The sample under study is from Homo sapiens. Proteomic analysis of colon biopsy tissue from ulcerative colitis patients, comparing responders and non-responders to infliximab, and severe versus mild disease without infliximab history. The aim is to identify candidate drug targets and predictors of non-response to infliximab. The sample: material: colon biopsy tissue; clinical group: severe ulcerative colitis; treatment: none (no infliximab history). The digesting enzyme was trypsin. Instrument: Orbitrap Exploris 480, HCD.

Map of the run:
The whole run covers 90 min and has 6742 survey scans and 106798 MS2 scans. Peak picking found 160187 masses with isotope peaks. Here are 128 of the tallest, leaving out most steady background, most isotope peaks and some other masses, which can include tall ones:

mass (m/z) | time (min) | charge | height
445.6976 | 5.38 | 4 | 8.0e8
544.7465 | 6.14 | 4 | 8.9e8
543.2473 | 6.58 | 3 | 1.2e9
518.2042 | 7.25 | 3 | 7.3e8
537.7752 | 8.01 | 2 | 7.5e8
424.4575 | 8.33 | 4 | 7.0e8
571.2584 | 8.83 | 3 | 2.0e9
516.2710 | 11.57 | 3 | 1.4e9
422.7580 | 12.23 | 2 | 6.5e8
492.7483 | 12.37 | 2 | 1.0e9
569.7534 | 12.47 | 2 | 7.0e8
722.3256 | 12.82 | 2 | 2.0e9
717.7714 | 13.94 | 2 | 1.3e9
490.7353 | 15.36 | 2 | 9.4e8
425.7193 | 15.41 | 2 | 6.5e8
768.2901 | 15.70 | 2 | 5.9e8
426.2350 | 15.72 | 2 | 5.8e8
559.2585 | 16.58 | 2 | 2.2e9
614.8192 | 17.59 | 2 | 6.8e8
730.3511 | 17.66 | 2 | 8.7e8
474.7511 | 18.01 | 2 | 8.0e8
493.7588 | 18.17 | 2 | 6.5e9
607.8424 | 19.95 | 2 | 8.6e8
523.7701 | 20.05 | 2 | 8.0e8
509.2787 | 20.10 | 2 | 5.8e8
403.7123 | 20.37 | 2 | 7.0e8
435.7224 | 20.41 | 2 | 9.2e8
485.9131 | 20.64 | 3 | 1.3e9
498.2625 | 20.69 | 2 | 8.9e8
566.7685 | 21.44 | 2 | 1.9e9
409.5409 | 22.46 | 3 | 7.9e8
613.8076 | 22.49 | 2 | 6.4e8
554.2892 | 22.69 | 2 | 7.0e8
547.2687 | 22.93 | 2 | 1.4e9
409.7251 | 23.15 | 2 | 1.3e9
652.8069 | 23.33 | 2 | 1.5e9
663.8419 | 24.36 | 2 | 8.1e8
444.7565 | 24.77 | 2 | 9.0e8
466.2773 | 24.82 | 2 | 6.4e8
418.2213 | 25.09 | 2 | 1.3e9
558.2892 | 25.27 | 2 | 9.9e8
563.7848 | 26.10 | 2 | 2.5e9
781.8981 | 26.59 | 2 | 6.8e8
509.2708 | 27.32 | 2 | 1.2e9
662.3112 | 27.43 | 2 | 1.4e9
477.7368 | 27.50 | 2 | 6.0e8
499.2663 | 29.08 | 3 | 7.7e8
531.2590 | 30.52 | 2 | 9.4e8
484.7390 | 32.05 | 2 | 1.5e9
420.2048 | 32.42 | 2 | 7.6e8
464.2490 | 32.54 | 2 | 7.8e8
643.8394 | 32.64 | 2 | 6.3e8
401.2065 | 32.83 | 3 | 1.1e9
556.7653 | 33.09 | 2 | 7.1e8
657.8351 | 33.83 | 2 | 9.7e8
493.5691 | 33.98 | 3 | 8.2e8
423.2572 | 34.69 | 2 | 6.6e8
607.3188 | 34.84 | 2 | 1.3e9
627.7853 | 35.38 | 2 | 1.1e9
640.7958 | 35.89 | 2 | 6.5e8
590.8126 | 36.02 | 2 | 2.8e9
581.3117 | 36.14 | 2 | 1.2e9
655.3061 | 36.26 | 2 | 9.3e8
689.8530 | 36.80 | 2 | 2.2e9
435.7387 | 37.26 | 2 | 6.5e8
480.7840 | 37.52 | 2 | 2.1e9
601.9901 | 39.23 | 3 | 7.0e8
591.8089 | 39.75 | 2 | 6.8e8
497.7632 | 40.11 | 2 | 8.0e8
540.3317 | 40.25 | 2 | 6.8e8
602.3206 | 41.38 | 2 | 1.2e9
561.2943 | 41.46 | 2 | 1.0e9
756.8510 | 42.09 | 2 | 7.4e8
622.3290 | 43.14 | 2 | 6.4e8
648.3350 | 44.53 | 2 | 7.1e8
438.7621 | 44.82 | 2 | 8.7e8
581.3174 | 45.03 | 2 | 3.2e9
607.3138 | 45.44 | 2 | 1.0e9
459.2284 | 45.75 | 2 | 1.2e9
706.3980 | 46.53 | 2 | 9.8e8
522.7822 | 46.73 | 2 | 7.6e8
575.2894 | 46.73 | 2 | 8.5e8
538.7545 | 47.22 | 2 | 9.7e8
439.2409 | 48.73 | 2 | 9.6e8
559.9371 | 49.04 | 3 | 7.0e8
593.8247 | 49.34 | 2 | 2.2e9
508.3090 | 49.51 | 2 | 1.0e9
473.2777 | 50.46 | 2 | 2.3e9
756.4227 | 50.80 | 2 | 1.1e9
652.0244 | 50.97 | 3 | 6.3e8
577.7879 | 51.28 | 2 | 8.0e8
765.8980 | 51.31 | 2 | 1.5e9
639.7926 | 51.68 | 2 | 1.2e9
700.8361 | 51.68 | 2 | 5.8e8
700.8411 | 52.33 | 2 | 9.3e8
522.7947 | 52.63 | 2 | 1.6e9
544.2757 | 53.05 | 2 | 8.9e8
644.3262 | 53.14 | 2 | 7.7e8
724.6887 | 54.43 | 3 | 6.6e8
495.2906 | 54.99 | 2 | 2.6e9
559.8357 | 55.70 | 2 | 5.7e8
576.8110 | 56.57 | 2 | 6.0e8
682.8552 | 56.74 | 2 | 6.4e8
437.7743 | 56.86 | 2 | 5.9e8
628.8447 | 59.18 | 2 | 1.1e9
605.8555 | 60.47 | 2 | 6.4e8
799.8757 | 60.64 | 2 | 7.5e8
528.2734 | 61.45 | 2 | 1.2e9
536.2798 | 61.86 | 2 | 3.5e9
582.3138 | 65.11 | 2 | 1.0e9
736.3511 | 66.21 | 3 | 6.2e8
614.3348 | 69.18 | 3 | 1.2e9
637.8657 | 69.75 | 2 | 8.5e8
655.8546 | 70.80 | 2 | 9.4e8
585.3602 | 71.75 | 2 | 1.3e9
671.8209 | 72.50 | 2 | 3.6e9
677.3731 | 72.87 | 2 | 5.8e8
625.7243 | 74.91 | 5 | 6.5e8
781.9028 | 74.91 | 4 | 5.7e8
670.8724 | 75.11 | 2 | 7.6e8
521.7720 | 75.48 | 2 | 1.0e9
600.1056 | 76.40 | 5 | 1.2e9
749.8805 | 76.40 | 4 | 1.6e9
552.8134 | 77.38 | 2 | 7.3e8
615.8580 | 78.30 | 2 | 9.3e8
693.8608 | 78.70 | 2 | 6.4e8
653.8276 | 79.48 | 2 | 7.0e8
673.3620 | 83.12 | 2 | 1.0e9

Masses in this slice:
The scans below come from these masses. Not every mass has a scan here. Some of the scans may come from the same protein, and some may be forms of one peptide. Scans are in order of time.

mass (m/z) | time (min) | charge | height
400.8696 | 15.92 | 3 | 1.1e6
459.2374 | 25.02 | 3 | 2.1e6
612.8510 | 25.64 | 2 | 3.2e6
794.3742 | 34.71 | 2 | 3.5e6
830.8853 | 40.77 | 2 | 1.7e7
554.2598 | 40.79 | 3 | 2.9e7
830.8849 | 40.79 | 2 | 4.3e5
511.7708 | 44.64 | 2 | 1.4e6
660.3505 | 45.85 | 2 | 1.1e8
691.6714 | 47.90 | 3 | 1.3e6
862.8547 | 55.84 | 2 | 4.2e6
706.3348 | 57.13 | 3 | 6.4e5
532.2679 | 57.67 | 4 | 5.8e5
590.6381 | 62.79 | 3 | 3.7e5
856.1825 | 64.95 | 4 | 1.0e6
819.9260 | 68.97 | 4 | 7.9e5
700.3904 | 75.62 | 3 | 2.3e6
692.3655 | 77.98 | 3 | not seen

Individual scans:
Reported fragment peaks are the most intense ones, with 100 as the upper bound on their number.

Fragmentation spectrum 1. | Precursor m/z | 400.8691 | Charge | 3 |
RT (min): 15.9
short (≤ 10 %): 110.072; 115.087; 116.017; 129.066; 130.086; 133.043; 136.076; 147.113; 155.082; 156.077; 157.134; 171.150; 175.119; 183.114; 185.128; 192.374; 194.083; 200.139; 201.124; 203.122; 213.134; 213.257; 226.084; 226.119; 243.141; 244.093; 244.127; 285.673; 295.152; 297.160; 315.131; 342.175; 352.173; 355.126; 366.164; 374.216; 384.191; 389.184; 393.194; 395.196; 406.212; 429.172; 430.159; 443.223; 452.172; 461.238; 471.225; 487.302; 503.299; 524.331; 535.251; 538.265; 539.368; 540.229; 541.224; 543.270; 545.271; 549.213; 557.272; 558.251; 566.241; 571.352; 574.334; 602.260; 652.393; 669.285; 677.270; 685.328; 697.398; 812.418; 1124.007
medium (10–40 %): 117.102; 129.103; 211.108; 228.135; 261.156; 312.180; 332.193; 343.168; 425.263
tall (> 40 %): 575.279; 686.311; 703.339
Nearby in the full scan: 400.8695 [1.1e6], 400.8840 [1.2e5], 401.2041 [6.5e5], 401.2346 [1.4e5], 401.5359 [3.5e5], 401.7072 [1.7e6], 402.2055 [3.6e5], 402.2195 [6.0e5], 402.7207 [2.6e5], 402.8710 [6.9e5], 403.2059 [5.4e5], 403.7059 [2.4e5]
Possible peptides: {"PQYC[Carbamidomethyl]QVIHR": "99%"}
Protein: Methanethiol oxidase (SELENBP1, Q13228)
Peak labels: {"425.26": "y3", "312.18": "y2", "226.12": "b2", "175.12": "y1", "524.33": "y4", "677.27": "b5", "389.18": "b3", "136.08": "immonium Y", "549.21": "b4", "395.20": "parent-NH3^3", "652.39": "y5", "133.04": "immonium C(cam)", "110.07": "immonium H", "812.42": "y6", "213.13": "y3^2", "295.15": "y2-NH3"}

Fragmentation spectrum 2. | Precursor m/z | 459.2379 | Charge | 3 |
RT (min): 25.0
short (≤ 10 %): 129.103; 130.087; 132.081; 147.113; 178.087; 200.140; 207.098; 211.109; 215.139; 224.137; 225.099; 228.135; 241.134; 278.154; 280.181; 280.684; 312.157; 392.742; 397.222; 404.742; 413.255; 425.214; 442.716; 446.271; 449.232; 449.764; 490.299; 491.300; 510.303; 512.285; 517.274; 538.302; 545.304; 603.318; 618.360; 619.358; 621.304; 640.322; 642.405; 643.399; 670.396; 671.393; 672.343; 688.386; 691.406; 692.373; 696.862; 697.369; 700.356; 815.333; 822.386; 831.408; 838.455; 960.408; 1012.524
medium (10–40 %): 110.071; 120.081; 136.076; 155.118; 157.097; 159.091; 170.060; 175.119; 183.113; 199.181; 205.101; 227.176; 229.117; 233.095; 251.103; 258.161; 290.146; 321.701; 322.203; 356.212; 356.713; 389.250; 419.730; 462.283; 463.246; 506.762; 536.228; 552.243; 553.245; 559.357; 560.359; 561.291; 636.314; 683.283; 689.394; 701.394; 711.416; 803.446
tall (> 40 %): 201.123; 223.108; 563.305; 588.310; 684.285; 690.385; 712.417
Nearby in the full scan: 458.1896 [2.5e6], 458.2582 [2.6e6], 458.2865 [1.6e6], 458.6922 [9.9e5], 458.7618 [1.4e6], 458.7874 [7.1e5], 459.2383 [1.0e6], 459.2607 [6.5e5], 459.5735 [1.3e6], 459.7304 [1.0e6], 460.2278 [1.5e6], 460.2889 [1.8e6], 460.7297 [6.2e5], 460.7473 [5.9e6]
Possible peptides: {"SYLSSHIANVER": "99%"}
Protein: Gelsolin (GSN, P06396)
Peak labels: {"223.11": "a2", "563.31": "y10^2", "588.31": "y5", "701.39": "y6", "175.12": "y1", "506.76": "y9^2", "419.73": "y7^2", "136.08": "immonium Y", "251.10": "b2", "233.10": "b2-H2O", "110.07": "immonium H", "463.25": "y8^2", "425.21": "int. LSSH", "517.27": "y4", "838.46": "y7", "1012.52": "y9"}

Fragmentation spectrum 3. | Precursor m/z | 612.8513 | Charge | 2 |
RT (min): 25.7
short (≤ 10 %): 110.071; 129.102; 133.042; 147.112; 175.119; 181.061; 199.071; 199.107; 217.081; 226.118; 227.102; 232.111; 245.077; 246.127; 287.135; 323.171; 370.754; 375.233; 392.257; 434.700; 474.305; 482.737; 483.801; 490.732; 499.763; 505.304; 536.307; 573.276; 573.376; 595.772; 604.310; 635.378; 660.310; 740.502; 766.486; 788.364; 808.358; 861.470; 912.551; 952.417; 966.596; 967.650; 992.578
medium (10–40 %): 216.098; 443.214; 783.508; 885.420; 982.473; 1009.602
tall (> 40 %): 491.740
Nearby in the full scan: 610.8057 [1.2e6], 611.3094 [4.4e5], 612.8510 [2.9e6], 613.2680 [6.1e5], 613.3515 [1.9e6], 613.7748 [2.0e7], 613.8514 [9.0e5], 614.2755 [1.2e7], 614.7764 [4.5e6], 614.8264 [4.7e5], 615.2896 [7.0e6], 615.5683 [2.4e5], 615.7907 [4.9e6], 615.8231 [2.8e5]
Possible peptides: {"SQPEPLVVK[Carbamyl]GK": "85%"}
Protein: Methanethiol oxidase (SELENBP1, Q13228)
Peak labels: {"783.51": "y7", "1009.60": "y9", "216.10": "b2", "505.30": "y9^2", "392.26": "y7^2", "199.07": "b2-NH3", "129.10": "y1-H2O", "474.31": "y4", "573.38": "y5", "992.58": "y9-NH3", "375.23": "y3", "766.49": "y7-NH3", "635.38": "int. PEPLVV", "912.55": "y8", "536.31": "int. PEPLV", "147.11": "y1"}

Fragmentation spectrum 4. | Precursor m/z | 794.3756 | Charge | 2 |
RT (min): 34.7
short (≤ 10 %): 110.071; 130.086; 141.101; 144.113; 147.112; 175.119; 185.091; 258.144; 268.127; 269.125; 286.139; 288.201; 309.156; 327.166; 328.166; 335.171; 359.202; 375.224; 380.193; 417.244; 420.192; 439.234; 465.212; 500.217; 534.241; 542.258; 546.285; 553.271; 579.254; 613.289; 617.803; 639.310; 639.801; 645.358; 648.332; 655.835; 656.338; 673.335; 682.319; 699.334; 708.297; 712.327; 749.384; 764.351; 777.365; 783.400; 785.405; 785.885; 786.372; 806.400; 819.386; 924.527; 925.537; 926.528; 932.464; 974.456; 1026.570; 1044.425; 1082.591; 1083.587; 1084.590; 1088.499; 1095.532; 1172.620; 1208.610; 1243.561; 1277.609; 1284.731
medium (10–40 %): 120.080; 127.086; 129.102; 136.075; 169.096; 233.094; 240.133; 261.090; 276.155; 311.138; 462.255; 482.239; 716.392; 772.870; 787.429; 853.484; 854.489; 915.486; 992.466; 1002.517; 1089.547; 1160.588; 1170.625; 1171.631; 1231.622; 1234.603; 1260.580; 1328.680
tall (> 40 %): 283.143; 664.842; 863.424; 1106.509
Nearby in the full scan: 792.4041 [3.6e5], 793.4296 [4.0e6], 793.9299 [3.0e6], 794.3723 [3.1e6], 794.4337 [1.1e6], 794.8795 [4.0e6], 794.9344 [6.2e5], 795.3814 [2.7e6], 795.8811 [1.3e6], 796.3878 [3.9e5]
Possible peptides: {"FYK[Carbamyl]NEGGTWSVEK": "90%"}
Protein: Methanethiol oxidase (SELENBP1, Q13228)
Peak labels: {"1106.51": "y10", "863.42": "y8", "283.14": "a2", "120.08": "immonium F", "136.08": "immonium Y", "992.47": "y9", "129.10": "y1-H2O", "1260.58": "y11-NH3", "311.14": "b2", "482.24": "b3", "462.26": "y4", "276.16": "y2", "147.11": "y1", "806.40": "y7", "648.33": "y5", "1277.61": "y11", "258.14": "y2-H2O", "375.22": "y3", "749.38": "y6", "974.46": "y9-H2O", "639.31": "y11^2", "130.09": "y1-NH3", "465.21": "b3-NH3", "1088.50": "y10-H2O", "708.30": "b5-NH3", "579.25": "b4-NH3"}

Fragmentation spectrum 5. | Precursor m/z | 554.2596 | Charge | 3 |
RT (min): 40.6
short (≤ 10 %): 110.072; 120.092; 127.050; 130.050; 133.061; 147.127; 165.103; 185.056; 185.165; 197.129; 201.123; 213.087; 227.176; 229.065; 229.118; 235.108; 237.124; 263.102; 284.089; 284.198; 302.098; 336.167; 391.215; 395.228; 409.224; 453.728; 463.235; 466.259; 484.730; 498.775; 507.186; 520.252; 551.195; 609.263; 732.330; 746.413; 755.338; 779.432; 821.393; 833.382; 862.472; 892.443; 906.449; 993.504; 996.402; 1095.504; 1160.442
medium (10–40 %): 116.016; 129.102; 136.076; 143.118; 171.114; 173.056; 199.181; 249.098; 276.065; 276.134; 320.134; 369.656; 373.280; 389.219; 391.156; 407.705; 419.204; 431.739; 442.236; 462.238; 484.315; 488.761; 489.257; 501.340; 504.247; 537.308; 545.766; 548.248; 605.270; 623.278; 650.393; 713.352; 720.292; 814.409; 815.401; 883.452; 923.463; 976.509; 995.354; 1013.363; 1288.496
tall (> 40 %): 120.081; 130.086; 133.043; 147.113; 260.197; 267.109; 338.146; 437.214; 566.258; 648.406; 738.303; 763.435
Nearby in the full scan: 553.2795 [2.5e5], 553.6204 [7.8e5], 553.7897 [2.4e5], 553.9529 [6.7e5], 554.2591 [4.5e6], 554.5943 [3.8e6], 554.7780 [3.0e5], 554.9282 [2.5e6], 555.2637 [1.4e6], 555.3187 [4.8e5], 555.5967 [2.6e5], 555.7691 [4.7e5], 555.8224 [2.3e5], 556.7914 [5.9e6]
Possible peptides: {"EHAVEGDC[Carbamidomethyl]DFQLLK": "99%"}
Protein: Alpha-2-HS-glycoprotein (AHSG, P02765)
Peak labels: {"147.11": "y1", "763.44": "y6", "120.08": "immonium F", "648.41": "y5", "133.04": "immonium C(cam)", "338.15": "b3", "130.09": "y1-NH3", "738.30": "b7", "437.21": "b4", "260.20": "y2", "566.26": "b5", "267.11": "b2", "923.46": "y7", "501.34": "y4", "373.28": "y3", "1013.36": "b9", "623.28": "b6", "419.20": "b4-H2O", "129.10": "y1-H2O", "720.29": "b7-H2O", "504.25": "int. DFQL", "276.13": "int. FQ", "995.35": "b9-H2O", "173.06": "int. GD", "249.10": "b2-H2O", "462.24": "y7^2", "320.13": "b3-H2O", "276.07": "int. DC[Carbamidomethyl]", "484.32": "y4-NH3", "143.12": "int. AV-CO", "605.27": "b6-H2O", "369.66": "b7^2", "171.11": "int. AV", "389.22": "int. FQL", "199.18": "int. LL-CO", "1288.50": "b11", "110.07": "immonium H", "284.09": "int. EGD-H2O", "507.19": "b9^2", "746.41": "y6-NH3", "1160.44": "b10", "551.20": "int. C[Carbamidomethyl]DFQ", "201.12": "int. VE-CO", "302.10": "int. EGD", "906.45": "y7-NH3", "263.10": "int. DF", "1095.50": "y9", "227.18": "int. LL", "235.11": "int. DF-CO", "229.12": "int. VE", "453.73": "y7-NH3^2"}

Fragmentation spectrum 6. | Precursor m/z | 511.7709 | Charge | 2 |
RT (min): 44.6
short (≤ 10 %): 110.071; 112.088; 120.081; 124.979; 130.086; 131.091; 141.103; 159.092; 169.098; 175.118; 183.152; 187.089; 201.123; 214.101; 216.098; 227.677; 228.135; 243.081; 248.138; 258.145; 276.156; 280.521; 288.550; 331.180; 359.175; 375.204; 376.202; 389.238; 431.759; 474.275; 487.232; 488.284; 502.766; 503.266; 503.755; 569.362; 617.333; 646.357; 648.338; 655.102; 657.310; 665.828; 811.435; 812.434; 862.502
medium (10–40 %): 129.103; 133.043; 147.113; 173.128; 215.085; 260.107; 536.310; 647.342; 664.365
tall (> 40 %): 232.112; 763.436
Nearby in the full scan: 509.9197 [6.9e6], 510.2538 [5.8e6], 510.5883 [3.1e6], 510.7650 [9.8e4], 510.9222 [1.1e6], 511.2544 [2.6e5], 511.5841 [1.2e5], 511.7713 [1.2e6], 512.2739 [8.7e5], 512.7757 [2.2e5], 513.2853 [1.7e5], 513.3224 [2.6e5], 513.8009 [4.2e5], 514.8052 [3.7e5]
Possible peptides: {"C[Carbamidomethyl]VVQFLEK": "99%"}
Protein: Serine/threonine-protein phosphatase 2A 56 kDa regulatory subunit alpha isoform (PPP2R5A, Q15172) (or a close relative)
Peak labels: {"232.11": "a2", "763.44": "y6", "260.11": "b2", "664.37": "y5", "536.31": "y4", "147.11": "y1", "133.04": "a1", "647.34": "y5-NH3", "129.10": "y1-H2O", "375.20": "int. VQF", "389.24": "y3", "503.27": "parent-NH3^2", "130.09": "y1-NH3", "862.50": "y7", "228.14": "int. VQ", "276.16": "y2", "502.77": "parent-H2O^2", "258.15": "y2-H2O", "646.36": "y5-H2O", "487.23": "b4", "359.18": "b3", "120.08": "immonium F", "488.28": "int. VQFL", "331.18": "a3", "474.28": "int. VVQF", "431.76": "y7^2"}

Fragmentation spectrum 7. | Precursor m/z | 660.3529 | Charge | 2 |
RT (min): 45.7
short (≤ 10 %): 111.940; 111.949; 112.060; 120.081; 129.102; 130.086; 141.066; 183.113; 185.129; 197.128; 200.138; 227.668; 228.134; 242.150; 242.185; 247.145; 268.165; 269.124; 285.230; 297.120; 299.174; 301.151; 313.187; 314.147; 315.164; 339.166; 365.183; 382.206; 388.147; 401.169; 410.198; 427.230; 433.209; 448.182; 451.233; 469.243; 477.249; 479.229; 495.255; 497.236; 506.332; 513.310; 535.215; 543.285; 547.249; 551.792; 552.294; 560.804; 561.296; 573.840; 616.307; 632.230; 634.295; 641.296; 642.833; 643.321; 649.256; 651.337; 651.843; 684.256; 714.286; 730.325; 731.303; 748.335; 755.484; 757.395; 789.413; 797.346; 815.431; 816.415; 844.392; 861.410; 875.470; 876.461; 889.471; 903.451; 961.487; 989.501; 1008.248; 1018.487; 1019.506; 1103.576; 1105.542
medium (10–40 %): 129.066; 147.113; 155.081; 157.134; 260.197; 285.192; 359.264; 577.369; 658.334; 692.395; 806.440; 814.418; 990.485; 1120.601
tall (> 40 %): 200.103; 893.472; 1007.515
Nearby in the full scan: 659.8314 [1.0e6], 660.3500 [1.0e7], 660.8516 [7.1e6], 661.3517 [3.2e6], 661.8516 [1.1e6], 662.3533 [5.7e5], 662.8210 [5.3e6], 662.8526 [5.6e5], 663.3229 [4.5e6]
Possible peptides: {"AGALNSNDAFVLK": "99%"}
Protein: Gelsolin (GSN, P06396)
Peak labels: {"1007.52": "y9", "200.10": "b3", "893.47": "y8", "285.19": "a4", "806.44": "y7", "990.49": "y9-NH3", "260.20": "y2", "147.11": "y1", "129.07": "b2", "1120.60": "y10", "359.26": "y3", "692.40": "y6", "577.37": "y5", "157.13": "int. AL-CO", "313.19": "b4", "506.33": "y4", "228.13": "int. LN", "552.29": "y10-NH3^2", "130.09": "y1-NH3", "989.50": "y9-H2O", "129.10": "y1-H2O", "497.24": "b6-NH3", "185.13": "int. AL", "1103.58": "y10-NH3", "651.84": "parent-NH3^2", "560.80": "y10^2", "427.23": "b5", "242.15": "int. GAL", "797.35": "b9-NH3", "120.08": "immonium F", "551.79": "y10-H2O^2", "495.26": "y9-H2O^2", "448.18": "int. NDAF", "200.14": "int. LN-CO", "433.21": "int. DAFV", "388.15": "int. SNDA", "242.19": "y2-H2O", "247.15": "int. FV", "315.16": "int. LNS", "789.41": "y7-NH3"}
Likely also present: GGVSGFGVPPASMR, charge 2, m/z 659.83; its peaks: b4 301.15, y6 658.33, y8 814.42, y9 961.49, y11 1105.54

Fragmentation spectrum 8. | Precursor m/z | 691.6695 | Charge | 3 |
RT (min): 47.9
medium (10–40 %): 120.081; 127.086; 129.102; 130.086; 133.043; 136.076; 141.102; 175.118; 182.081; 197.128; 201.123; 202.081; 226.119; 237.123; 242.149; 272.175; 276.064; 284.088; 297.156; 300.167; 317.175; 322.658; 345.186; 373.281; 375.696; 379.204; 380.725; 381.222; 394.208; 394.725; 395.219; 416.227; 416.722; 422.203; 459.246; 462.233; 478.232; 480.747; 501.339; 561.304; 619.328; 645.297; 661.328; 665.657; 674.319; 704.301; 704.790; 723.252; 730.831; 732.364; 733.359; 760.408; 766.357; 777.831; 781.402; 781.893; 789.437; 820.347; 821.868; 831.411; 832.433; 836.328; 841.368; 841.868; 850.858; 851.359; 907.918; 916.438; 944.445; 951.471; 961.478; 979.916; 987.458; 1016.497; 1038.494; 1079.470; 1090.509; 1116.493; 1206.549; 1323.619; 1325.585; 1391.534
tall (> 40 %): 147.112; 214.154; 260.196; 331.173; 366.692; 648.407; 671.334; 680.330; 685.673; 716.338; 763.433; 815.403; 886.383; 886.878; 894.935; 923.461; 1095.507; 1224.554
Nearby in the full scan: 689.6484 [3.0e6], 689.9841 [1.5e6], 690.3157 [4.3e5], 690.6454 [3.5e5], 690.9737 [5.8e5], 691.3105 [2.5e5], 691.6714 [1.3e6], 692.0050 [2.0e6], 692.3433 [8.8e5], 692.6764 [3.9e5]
Compared with scan 5, this peptide measures about 412.23 Da heavier. Recurring here: that scan's y2, y3, y4, y5, y6, y7, y7^2 and y9.
Possible peptides: {"QLK[Carbamyl]EHAVEGDC[Carbamidomethyl]DFQLLK": "90%"}
Protein: Alpha-2-HS-glycoprotein (AHSG, P02765)
Peak labels: {"1224.55": "y10", "1095.51": "y9", "147.11": "y1", "763.43": "y6", "366.69": "b6-H2O^2", "923.46": "y7", "648.41": "y5", "260.20": "y2", "685.67": "parent-H2O^3", "331.17": "b5-H2O^2", "214.15": "a2", "120.08": "immonium F", "373.28": "y3", "1323.62": "y11", "480.75": "b8-H2O^2", "130.09": "y1-NH3", "501.34": "y4", "133.04": "immonium C(cam)", "416.23": "b7-H2O^2", "462.23": "y7^2", "1038.49": "y8", "832.43": "b7-NH3", "129.10": "y1-H2O", "1206.55": "y10-H2O", "777.83": "b13-H2O^2", "704.30": "b12-H2O^2", "961.48": "b8-NH3", "733.36": "b6-NH3", "375.70": "b6^2", "766.36": "y13^2", "841.87": "b14-H2O^2", "907.92": "y15-NH3^2", "276.06": "int. DC[Carbamidomethyl]", "916.44": "y15^2", "242.15": "b2", "704.79": "b12-NH3^2", "416.72": "b7-NH3^2", "850.86": "b14^2", "821.87": "y14-H2O^2"}

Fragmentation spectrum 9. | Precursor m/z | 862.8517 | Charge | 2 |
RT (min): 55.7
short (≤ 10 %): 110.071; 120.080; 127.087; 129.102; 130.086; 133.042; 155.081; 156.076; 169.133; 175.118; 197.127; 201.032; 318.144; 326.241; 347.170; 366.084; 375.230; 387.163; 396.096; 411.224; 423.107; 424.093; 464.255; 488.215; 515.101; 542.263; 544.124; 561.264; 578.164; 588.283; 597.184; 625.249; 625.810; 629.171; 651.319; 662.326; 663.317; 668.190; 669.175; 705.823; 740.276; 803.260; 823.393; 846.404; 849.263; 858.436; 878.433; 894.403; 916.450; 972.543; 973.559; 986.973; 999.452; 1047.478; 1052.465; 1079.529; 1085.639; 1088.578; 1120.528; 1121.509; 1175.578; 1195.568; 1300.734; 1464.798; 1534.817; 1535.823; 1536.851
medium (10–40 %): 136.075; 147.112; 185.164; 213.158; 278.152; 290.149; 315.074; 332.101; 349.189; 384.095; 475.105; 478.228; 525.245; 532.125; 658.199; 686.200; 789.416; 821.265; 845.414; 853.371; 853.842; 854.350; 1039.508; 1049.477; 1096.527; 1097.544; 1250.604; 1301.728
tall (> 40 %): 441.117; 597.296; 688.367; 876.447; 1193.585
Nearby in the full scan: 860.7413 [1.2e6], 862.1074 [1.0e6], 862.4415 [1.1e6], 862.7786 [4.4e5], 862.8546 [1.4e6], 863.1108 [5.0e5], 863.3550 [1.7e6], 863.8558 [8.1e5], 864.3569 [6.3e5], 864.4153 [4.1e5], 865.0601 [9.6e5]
Possible peptides: {"C[Pyro-carbamidomethyl]GNC[Carbamidomethyl]GPGYSTPLEAMK": "75%"}
Protein: Methanethiol oxidase (SELENBP1, Q13228), if the peptide is right
Peak labels: {"876.45": "y8", "688.37": "y6", "1193.59": "y11", "597.30": "y11^2", "1250.60": "y12", "686.20": "b7", "789.42": "y7", "1039.51": "y9", "475.11": "b4", "315.07": "b3", "349.19": "y3", "136.08": "immonium Y", "1096.53": "y10", "332.10": "int. GNC[Carbamidomethyl]", "532.13": "b5", "147.11": "y1", "278.15": "y2", "478.23": "y4", "854.35": "parent-NH3^2", "821.27": "a8", "853.84": "parent-H2O^2", "133.04": "immonium C(cam)", "705.82": "y13^2", "129.10": "y1-H2O", "669.18": "b7-NH3", "155.08": "int. GP", "625.81": "y12^2", "318.14": "int. PGY", "849.26": "b8", "411.22": "int. PLEA", "130.09": "y1-NH3", "668.19": "b7-H2O", "542.26": "int. PLEAM", "515.10": "b5-NH3", "858.44": "y8-H2O", "201.03": "b2", "127.09": "int. GP-CO", "1175.58": "y11-H2O"}

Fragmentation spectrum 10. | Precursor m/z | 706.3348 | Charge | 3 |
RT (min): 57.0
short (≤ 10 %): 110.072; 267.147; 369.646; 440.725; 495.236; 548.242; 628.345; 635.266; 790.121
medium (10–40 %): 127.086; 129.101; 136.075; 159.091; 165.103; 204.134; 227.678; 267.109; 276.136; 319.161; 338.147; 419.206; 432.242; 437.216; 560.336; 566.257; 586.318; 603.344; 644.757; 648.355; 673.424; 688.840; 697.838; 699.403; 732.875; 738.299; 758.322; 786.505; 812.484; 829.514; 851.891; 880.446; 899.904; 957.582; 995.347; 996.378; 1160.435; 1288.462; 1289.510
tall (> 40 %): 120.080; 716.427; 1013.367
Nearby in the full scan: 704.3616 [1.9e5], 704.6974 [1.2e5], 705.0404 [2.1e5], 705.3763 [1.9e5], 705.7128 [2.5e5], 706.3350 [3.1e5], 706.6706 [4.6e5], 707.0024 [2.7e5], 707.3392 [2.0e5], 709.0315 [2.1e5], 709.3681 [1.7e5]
Against scan 5, this peptide measures about 456.23 Da heavier. The peaks in common include that scan's b2, b3, b4, b5, b7, b9 and b10. Moved by the same mass: that scan's y1 to 603.34 (y5 here), y2 to 716.43 (y6 here), y3 to 829.51 (y7 here), y4 to 957.58 (y8 here).
Possible peptides: {"EHAVEGDC[Carbamidomethyl]DFQLLK[Carbamyl]LDGK": "90%"}
Protein: Alpha-2-HS-glycoprotein (AHSG, P02765)
Peak labels: {"120.08": "immonium F", "1013.37": "b9", "716.43": "y6", "829.51": "y7", "204.13": "y2", "566.26": "b5", "432.24": "y4", "319.16": "y3", "603.34": "y5", "812.48": "y7-NH3", "995.35": "b9-H2O", "738.30": "b7", "267.11": "b2", "699.40": "y6-NH3", "644.76": "b11^2", "957.58": "y8", "129.10": "y1-H2O", "1160.44": "b10", "586.32": "y5-NH3", "338.15": "b3", "276.14": "int. FQ", "419.21": "b4-H2O", "437.22": "b4", "110.07": "immonium H", "548.24": "b5-H2O"}

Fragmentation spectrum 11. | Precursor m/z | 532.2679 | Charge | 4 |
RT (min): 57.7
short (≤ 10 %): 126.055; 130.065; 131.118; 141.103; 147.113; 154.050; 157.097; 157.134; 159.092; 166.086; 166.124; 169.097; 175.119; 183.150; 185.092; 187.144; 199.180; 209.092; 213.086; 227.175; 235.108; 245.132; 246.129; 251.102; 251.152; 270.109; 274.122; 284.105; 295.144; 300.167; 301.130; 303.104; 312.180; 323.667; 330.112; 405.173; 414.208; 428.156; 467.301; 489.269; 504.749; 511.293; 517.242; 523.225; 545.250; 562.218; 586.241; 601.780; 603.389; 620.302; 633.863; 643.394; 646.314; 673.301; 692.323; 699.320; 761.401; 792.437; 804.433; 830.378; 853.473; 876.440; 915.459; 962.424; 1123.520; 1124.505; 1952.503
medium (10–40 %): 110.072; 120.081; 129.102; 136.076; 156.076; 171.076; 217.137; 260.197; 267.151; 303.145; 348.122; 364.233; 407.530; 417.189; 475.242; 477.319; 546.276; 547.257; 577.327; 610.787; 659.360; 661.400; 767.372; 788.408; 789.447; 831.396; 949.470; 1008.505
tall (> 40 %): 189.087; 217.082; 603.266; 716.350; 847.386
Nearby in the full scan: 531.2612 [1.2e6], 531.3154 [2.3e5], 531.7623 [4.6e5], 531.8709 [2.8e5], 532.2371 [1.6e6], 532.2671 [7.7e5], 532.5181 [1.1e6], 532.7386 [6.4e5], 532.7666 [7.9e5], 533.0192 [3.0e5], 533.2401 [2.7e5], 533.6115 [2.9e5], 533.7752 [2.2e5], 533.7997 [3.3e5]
Possible peptides: {"IHLLPSMNPDGYEIAYHR": "99%"}
Protein: Probable carboxypeptidase X1 (CPXM1, Q96SM3)
Peak labels: {"610.79": "y10^2", "546.28": "y4", "477.32": "b4", "364.23": "b3", "407.53": "y10^3", "136.08": "immonium Y", "475.24": "y3", "661.40": "b6", "659.36": "y5", "1008.51": "y8", "110.07": "immonium H", "788.41": "y6", "1123.52": "y9", "251.15": "b2", "504.75": "y8^2", "643.39": "b6-H2O", "175.12": "y1", "312.18": "y2", "601.78": "y10-H2O^2", "792.44": "b7", "562.22": "int. PDGYE", "270.11": "int. PDG"}

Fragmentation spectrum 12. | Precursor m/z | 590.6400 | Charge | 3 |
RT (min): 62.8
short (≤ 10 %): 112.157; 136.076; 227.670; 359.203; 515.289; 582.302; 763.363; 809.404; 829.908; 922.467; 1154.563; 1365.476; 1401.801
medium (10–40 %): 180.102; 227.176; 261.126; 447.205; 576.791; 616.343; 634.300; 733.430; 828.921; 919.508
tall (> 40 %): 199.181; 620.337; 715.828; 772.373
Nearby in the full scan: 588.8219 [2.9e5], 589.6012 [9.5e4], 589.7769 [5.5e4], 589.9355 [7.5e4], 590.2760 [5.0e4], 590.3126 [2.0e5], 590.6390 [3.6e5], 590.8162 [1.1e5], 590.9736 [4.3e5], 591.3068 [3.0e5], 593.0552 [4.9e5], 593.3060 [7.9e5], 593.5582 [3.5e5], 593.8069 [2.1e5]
Possible peptides: {"LLIYDASNLETGVPSR and a sodium ion in place of a proton (+21.982 Da), position not fixed by the fragments": "90%"}
Protein: Immunoglobulin kappa variable 1-33 (IGKV1-33, P01594)
Peak labels: {"772.37": "y14^2", "715.83": "y13^2", "199.18": "a2", "227.18": "b2", "634.30": "y12^2", "828.92": "y15^2", "576.79": "y11^2", "616.34": "y6", "359.20": "y3", "515.29": "y5", "763.36": "y14-H2O^2", "136.08": "immonium Y", "1154.56": "b10"}

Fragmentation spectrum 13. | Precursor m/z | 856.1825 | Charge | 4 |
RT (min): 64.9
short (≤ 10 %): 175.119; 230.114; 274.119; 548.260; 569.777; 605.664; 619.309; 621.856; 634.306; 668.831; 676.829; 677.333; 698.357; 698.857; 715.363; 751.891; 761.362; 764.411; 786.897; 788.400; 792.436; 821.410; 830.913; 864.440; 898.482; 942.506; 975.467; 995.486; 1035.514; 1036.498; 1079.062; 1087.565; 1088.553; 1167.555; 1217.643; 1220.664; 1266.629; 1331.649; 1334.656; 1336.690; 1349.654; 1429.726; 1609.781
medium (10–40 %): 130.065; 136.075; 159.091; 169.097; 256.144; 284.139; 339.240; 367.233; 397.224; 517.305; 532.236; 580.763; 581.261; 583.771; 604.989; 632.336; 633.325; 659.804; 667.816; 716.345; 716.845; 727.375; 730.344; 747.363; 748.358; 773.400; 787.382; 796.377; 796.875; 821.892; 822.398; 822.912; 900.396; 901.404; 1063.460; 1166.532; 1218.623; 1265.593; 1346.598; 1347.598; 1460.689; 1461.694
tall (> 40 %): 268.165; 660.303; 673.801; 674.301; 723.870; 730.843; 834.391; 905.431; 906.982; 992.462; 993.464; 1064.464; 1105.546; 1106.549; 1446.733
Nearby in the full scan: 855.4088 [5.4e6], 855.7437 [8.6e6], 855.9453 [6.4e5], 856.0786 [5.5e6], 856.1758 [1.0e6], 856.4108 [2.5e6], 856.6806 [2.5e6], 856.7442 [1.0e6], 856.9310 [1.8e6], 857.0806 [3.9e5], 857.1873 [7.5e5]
Possible peptides: {"INNAHTIGC[Carbamidomethyl]NAVSWAPAVVPGSLIDHPSGQKPN": "90%"}
Protein: Protein SEC13 homolog (SEC13, P55735)
Peak labels: {"906.98": "y18^2", "1446.73": "y14", "723.87": "y14^2", "268.17": "int. PAV", "583.77": "b11^2", "159.09": "immonium W", "367.23": "int. PAVV", "604.99": "y18^3", "773.40": "y15^2", "727.38": "y7", "667.82": "b13-H2O^2", "1265.59": "b12", "1166.53": "b11", "796.88": "b15-NH3^2", "796.38": "b15-H2O^2", "898.48": "y18-NH3^2", "864.44": "y8", "942.51": "y19^2", "677.33": "b13^2+i", "1609.78": "b15", "1429.73": "y14-NH3", "1349.65": "y13", "230.11": "y2", "676.83": "b13^2", "634.31": "b6-NH3", "761.36": "b14-NH3^2", "548.26": "b10^2", "1331.65": "y13-H2O", "715.36": "y14-NH3^2", "764.41": "b7", "1079.06": "y21^2"}

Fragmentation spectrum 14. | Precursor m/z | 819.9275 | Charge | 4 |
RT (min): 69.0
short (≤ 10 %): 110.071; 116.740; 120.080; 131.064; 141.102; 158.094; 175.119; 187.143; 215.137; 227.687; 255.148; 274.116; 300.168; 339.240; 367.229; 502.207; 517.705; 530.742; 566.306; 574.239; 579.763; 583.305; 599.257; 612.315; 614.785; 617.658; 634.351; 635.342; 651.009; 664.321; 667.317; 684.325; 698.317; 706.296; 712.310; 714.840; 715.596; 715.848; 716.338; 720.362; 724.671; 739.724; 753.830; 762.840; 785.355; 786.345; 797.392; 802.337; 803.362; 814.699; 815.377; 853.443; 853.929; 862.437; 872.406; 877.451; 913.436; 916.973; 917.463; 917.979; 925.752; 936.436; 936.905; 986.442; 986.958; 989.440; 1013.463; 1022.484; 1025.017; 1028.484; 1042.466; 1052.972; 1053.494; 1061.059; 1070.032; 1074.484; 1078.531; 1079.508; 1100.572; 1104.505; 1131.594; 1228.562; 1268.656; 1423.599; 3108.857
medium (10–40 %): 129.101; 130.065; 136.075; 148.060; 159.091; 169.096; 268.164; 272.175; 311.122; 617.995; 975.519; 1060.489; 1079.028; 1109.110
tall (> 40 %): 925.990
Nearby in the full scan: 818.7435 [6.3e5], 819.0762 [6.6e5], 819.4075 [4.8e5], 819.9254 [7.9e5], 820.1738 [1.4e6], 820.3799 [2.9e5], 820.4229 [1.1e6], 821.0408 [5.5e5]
Possible peptides: {"TIGC[Carbamidomethyl]NAVSWAPAVVPGSLIDHPSGQKPNYIK": "90%"}
Protein: Protein SEC13 homolog (SEC13, P55735)
Peak labels: {"925.99": "y17^2", "1109.11": "y21^2", "136.08": "immonium Y", "159.09": "immonium W", "268.16": "int. PAV", "975.52": "y18^2", "1060.49": "b10", "618.00": "y17^3+i", "169.10": "int. AP", "129.10": "y1-H2O", "617.66": "y17^3", "877.45": "y16^2", "367.23": "int. PAVV", "187.14": "a2", "1042.47": "b10-H2O", "739.72": "y21^3", "1268.66": "y11", "1131.59": "y10", "716.34": "b7", "989.44": "b9", "803.36": "b8", "698.32": "b7-H2O", "583.31": "int. PGSLID", "786.35": "b8-NH3", "1228.56": "b12", "634.35": "y5", "917.46": "y17-NH3^2", "1100.57": "y21-NH3^2", "141.10": "int. AP-CO", "599.26": "b6-H2O", "110.07": "immonium H", "785.36": "b8-H2O", "566.31": "y10^2", "215.14": "b2", "916.97": "y17-H2O^2", "274.12": "int. SW"}

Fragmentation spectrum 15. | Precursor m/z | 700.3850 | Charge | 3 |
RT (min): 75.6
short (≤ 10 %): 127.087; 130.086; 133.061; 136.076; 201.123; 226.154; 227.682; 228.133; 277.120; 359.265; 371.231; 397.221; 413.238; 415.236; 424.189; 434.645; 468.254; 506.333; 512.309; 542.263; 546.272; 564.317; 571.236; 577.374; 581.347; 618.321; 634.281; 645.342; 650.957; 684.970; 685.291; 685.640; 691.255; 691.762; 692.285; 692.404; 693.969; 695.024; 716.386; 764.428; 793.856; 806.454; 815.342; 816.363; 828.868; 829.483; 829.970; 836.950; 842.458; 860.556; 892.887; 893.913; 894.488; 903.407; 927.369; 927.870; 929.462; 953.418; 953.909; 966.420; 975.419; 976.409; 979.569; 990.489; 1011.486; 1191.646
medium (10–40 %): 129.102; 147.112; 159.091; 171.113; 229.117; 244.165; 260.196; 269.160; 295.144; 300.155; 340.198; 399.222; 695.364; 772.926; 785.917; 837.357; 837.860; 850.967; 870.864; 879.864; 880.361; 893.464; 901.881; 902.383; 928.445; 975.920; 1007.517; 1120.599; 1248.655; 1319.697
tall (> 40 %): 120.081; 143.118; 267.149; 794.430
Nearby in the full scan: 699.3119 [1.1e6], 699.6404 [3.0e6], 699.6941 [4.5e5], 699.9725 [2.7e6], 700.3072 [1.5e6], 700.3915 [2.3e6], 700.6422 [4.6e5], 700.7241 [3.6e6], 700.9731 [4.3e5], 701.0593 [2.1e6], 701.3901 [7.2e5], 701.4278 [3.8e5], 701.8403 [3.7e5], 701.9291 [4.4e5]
Compared with scan 7, the neutral mass is about 779.44 Da heavier. Shared peaks include scan 7's y3, y4, y5, y6, y7, y8, y9 and y10.
Possible peptides: {"AVEVLPK[Carbamyl]AGALNSNDAFVLK": "90%"}
Protein: Gelsolin (GSN, P06396)
Peak labels: {"120.08": "immonium F", "143.12": "a2", "794.43": "y15^2", "171.11": "b2", "300.16": "b3", "1007.52": "y9", "399.22": "b4", "785.92": "y15-NH3^2", "147.11": "y1", "1319.70": "y13", "1248.66": "y12", "893.46": "y8", "269.16": "int. PK[Carbamyl]", "1120.60": "y10", "260.20": "y2", "229.12": "int. VE", "129.10": "y1-H2O", "850.97": "y16^2", "340.20": "int. PK[Carbamyl]A", "512.31": "b5", "806.45": "y7", "468.25": "int. PK[Carbamyl]AGA", "577.37": "y5", "990.49": "y9-NH3", "228.13": "int. LN", "201.12": "int. VE-CO", "506.33": "y4", "359.27": "y3", "371.23": "a4", "130.09": "y1-NH3", "1191.65": "y11", "979.57": "b10", "692.40": "y6", "397.22": "int. PK[Carbamyl]AG", "842.46": "y16-NH3^2"}

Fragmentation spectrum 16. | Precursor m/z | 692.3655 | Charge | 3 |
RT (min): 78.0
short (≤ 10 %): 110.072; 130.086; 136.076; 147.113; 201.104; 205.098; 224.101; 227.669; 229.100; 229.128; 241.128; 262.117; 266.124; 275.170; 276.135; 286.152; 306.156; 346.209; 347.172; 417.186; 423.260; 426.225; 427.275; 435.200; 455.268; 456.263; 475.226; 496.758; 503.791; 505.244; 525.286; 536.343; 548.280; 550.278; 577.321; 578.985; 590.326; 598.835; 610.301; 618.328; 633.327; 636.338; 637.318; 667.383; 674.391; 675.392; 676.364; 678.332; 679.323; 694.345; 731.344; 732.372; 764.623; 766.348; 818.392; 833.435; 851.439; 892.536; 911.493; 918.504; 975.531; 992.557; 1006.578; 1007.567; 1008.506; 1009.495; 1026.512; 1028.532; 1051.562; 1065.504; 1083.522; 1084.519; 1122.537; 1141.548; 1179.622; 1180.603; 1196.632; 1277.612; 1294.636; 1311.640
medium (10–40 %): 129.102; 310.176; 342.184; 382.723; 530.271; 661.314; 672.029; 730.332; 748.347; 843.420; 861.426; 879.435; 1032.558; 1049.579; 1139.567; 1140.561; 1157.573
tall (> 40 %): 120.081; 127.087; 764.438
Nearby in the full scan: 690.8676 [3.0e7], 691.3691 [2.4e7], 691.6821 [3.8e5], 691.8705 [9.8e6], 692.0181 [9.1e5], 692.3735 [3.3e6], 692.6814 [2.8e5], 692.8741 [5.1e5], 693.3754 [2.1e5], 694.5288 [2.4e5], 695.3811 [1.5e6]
Possible peptides: {"EPAHLMSLFGGK[Carbamyl]PMIIYK": "90%"}
Protein: Gelsolin (GSN, P06396)
Peak labels: {"764.44": "y6", "120.08": "immonium F", "861.43": "b8-H2O", "382.72": "y6^2", "879.44": "b8", "748.35": "b7-H2O", "342.18": "int. PMI", "1049.58": "y9", "661.31": "b6-H2O", "1140.56": "b11", "310.18": "y2", "1032.56": "y9-NH3", "129.10": "y1-H2O", "530.27": "b5-H2O", "455.27": "int. PMII", "1026.51": "b9", "423.26": "y3", "147.11": "y1", "229.10": "int. PM", "1122.54": "b11-H2O", "536.34": "y4", "417.19": "b4-H2O", "618.33": "int. PMIIY", "1008.51": "b9-H2O", "679.32": "b6", "975.53": "y8-NH3", "766.35": "b7", "130.09": "y1-NH3", "548.28": "b5", "136.08": "immonium Y", "286.15": "int. GGK[Carbamyl]", "992.56": "y8", "667.38": "y5", "1196.63": "y10", "590.33": "y10-NH3^2", "229.13": "int. GK[Carbamyl]", "851.44": "a8", "205.10": "int. FG", "1311.64": "b12", "1179.62": "y10-NH3", "1084.52": "b10+i", "918.50": "y7-NH3", "550.28": "int. PAHLM", "1083.52": "b10", "818.39": "b15-NH3^2", "525.29": "y9^2", "306.16": "int. PAH", "201.10": "int. PM-CO", "435.20": "b4", "110.07": "immonium H", "262.12": "int. FGG", "1065.50": "b10-H2O", "1294.64": "b12-NH3", "598.84": "y10^2"}

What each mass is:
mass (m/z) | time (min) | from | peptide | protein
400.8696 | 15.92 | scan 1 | PQYC[Carbamidomethyl]QVIHR | SELENBP1
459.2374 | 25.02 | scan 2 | SYLSSHIANVER | GSN
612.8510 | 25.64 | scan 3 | SQPEPLVVK[Carbamyl]GK | SELENBP1
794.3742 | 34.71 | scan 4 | FYK[Carbamyl]NEGGTWSVEK | SELENBP1
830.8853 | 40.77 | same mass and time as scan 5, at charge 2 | EHAVEGDC[Carbamidomethyl]DFQLLK | AHSG
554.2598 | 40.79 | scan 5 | EHAVEGDC[Carbamidomethyl]DFQLLK | AHSG
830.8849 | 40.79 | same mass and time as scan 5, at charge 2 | EHAVEGDC[Carbamidomethyl]DFQLLK | AHSG
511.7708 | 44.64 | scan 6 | C[Carbamidomethyl]VVQFLEK | PPP2R5A (or a close relative)
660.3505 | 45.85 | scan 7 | AGALNSNDAFVLK | GSN
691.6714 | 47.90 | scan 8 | QLK[Carbamyl]EHAVEGDC[Carbamidomethyl]DFQLLK | AHSG
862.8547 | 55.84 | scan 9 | C[Pyro-carbamidomethyl]GNC[Carbamidomethyl]GPGYSTPLEAMK (uncertain) | SELENBP1, if the peptide is right
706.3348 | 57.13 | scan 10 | EHAVEGDC[Carbamidomethyl]DFQLLK[Carbamyl]LDGK | AHSG
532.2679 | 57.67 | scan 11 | IHLLPSMNPDGYEIAYHR | CPXM1
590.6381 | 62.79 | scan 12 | LLIYDASNLETGVPSR + a sodium ion in place of a proton (+21.982 Da) (site open) | IGKV1-33
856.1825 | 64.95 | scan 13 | INNAHTIGC[Carbamidomethyl]NAVSWAPAVVPGSLIDHPSGQKPN | SEC13
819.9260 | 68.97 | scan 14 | TIGC[Carbamidomethyl]NAVSWAPAVVPGSLIDHPSGQKPNYIK | SEC13
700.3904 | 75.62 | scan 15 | AVEVLPK[Carbamyl]AGALNSNDAFVLK | GSN
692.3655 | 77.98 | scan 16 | EPAHLMSLFGGK[Carbamyl]PMIIYK | GSN

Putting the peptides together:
- Scans 1, 3 and 4: 3 peptides of Methanethiol oxidase (SELENBP1, Q13228). These scans cover residues 54-62, 277-289 and 371-381 of its 472 residues. Scan 9 may belong here too.
- Scans 2, 7, 15 and 16: 4 peptides of Gelsolin (GSN, P06396). These scans cover residues 408-419, 531-548 and 578-597 of its 782 residues.
- Scans 5, 8 and 10: 3 peptides of Alpha-2-HS-glycoprotein (AHSG, P02765). These scans cover residues 104-124 of its 367 residues.
- Scans 13 and 14: 2 peptides of Protein SEC13 homolog (SEC13, P55735). These scans cover residues 145-180 of its 322 residues.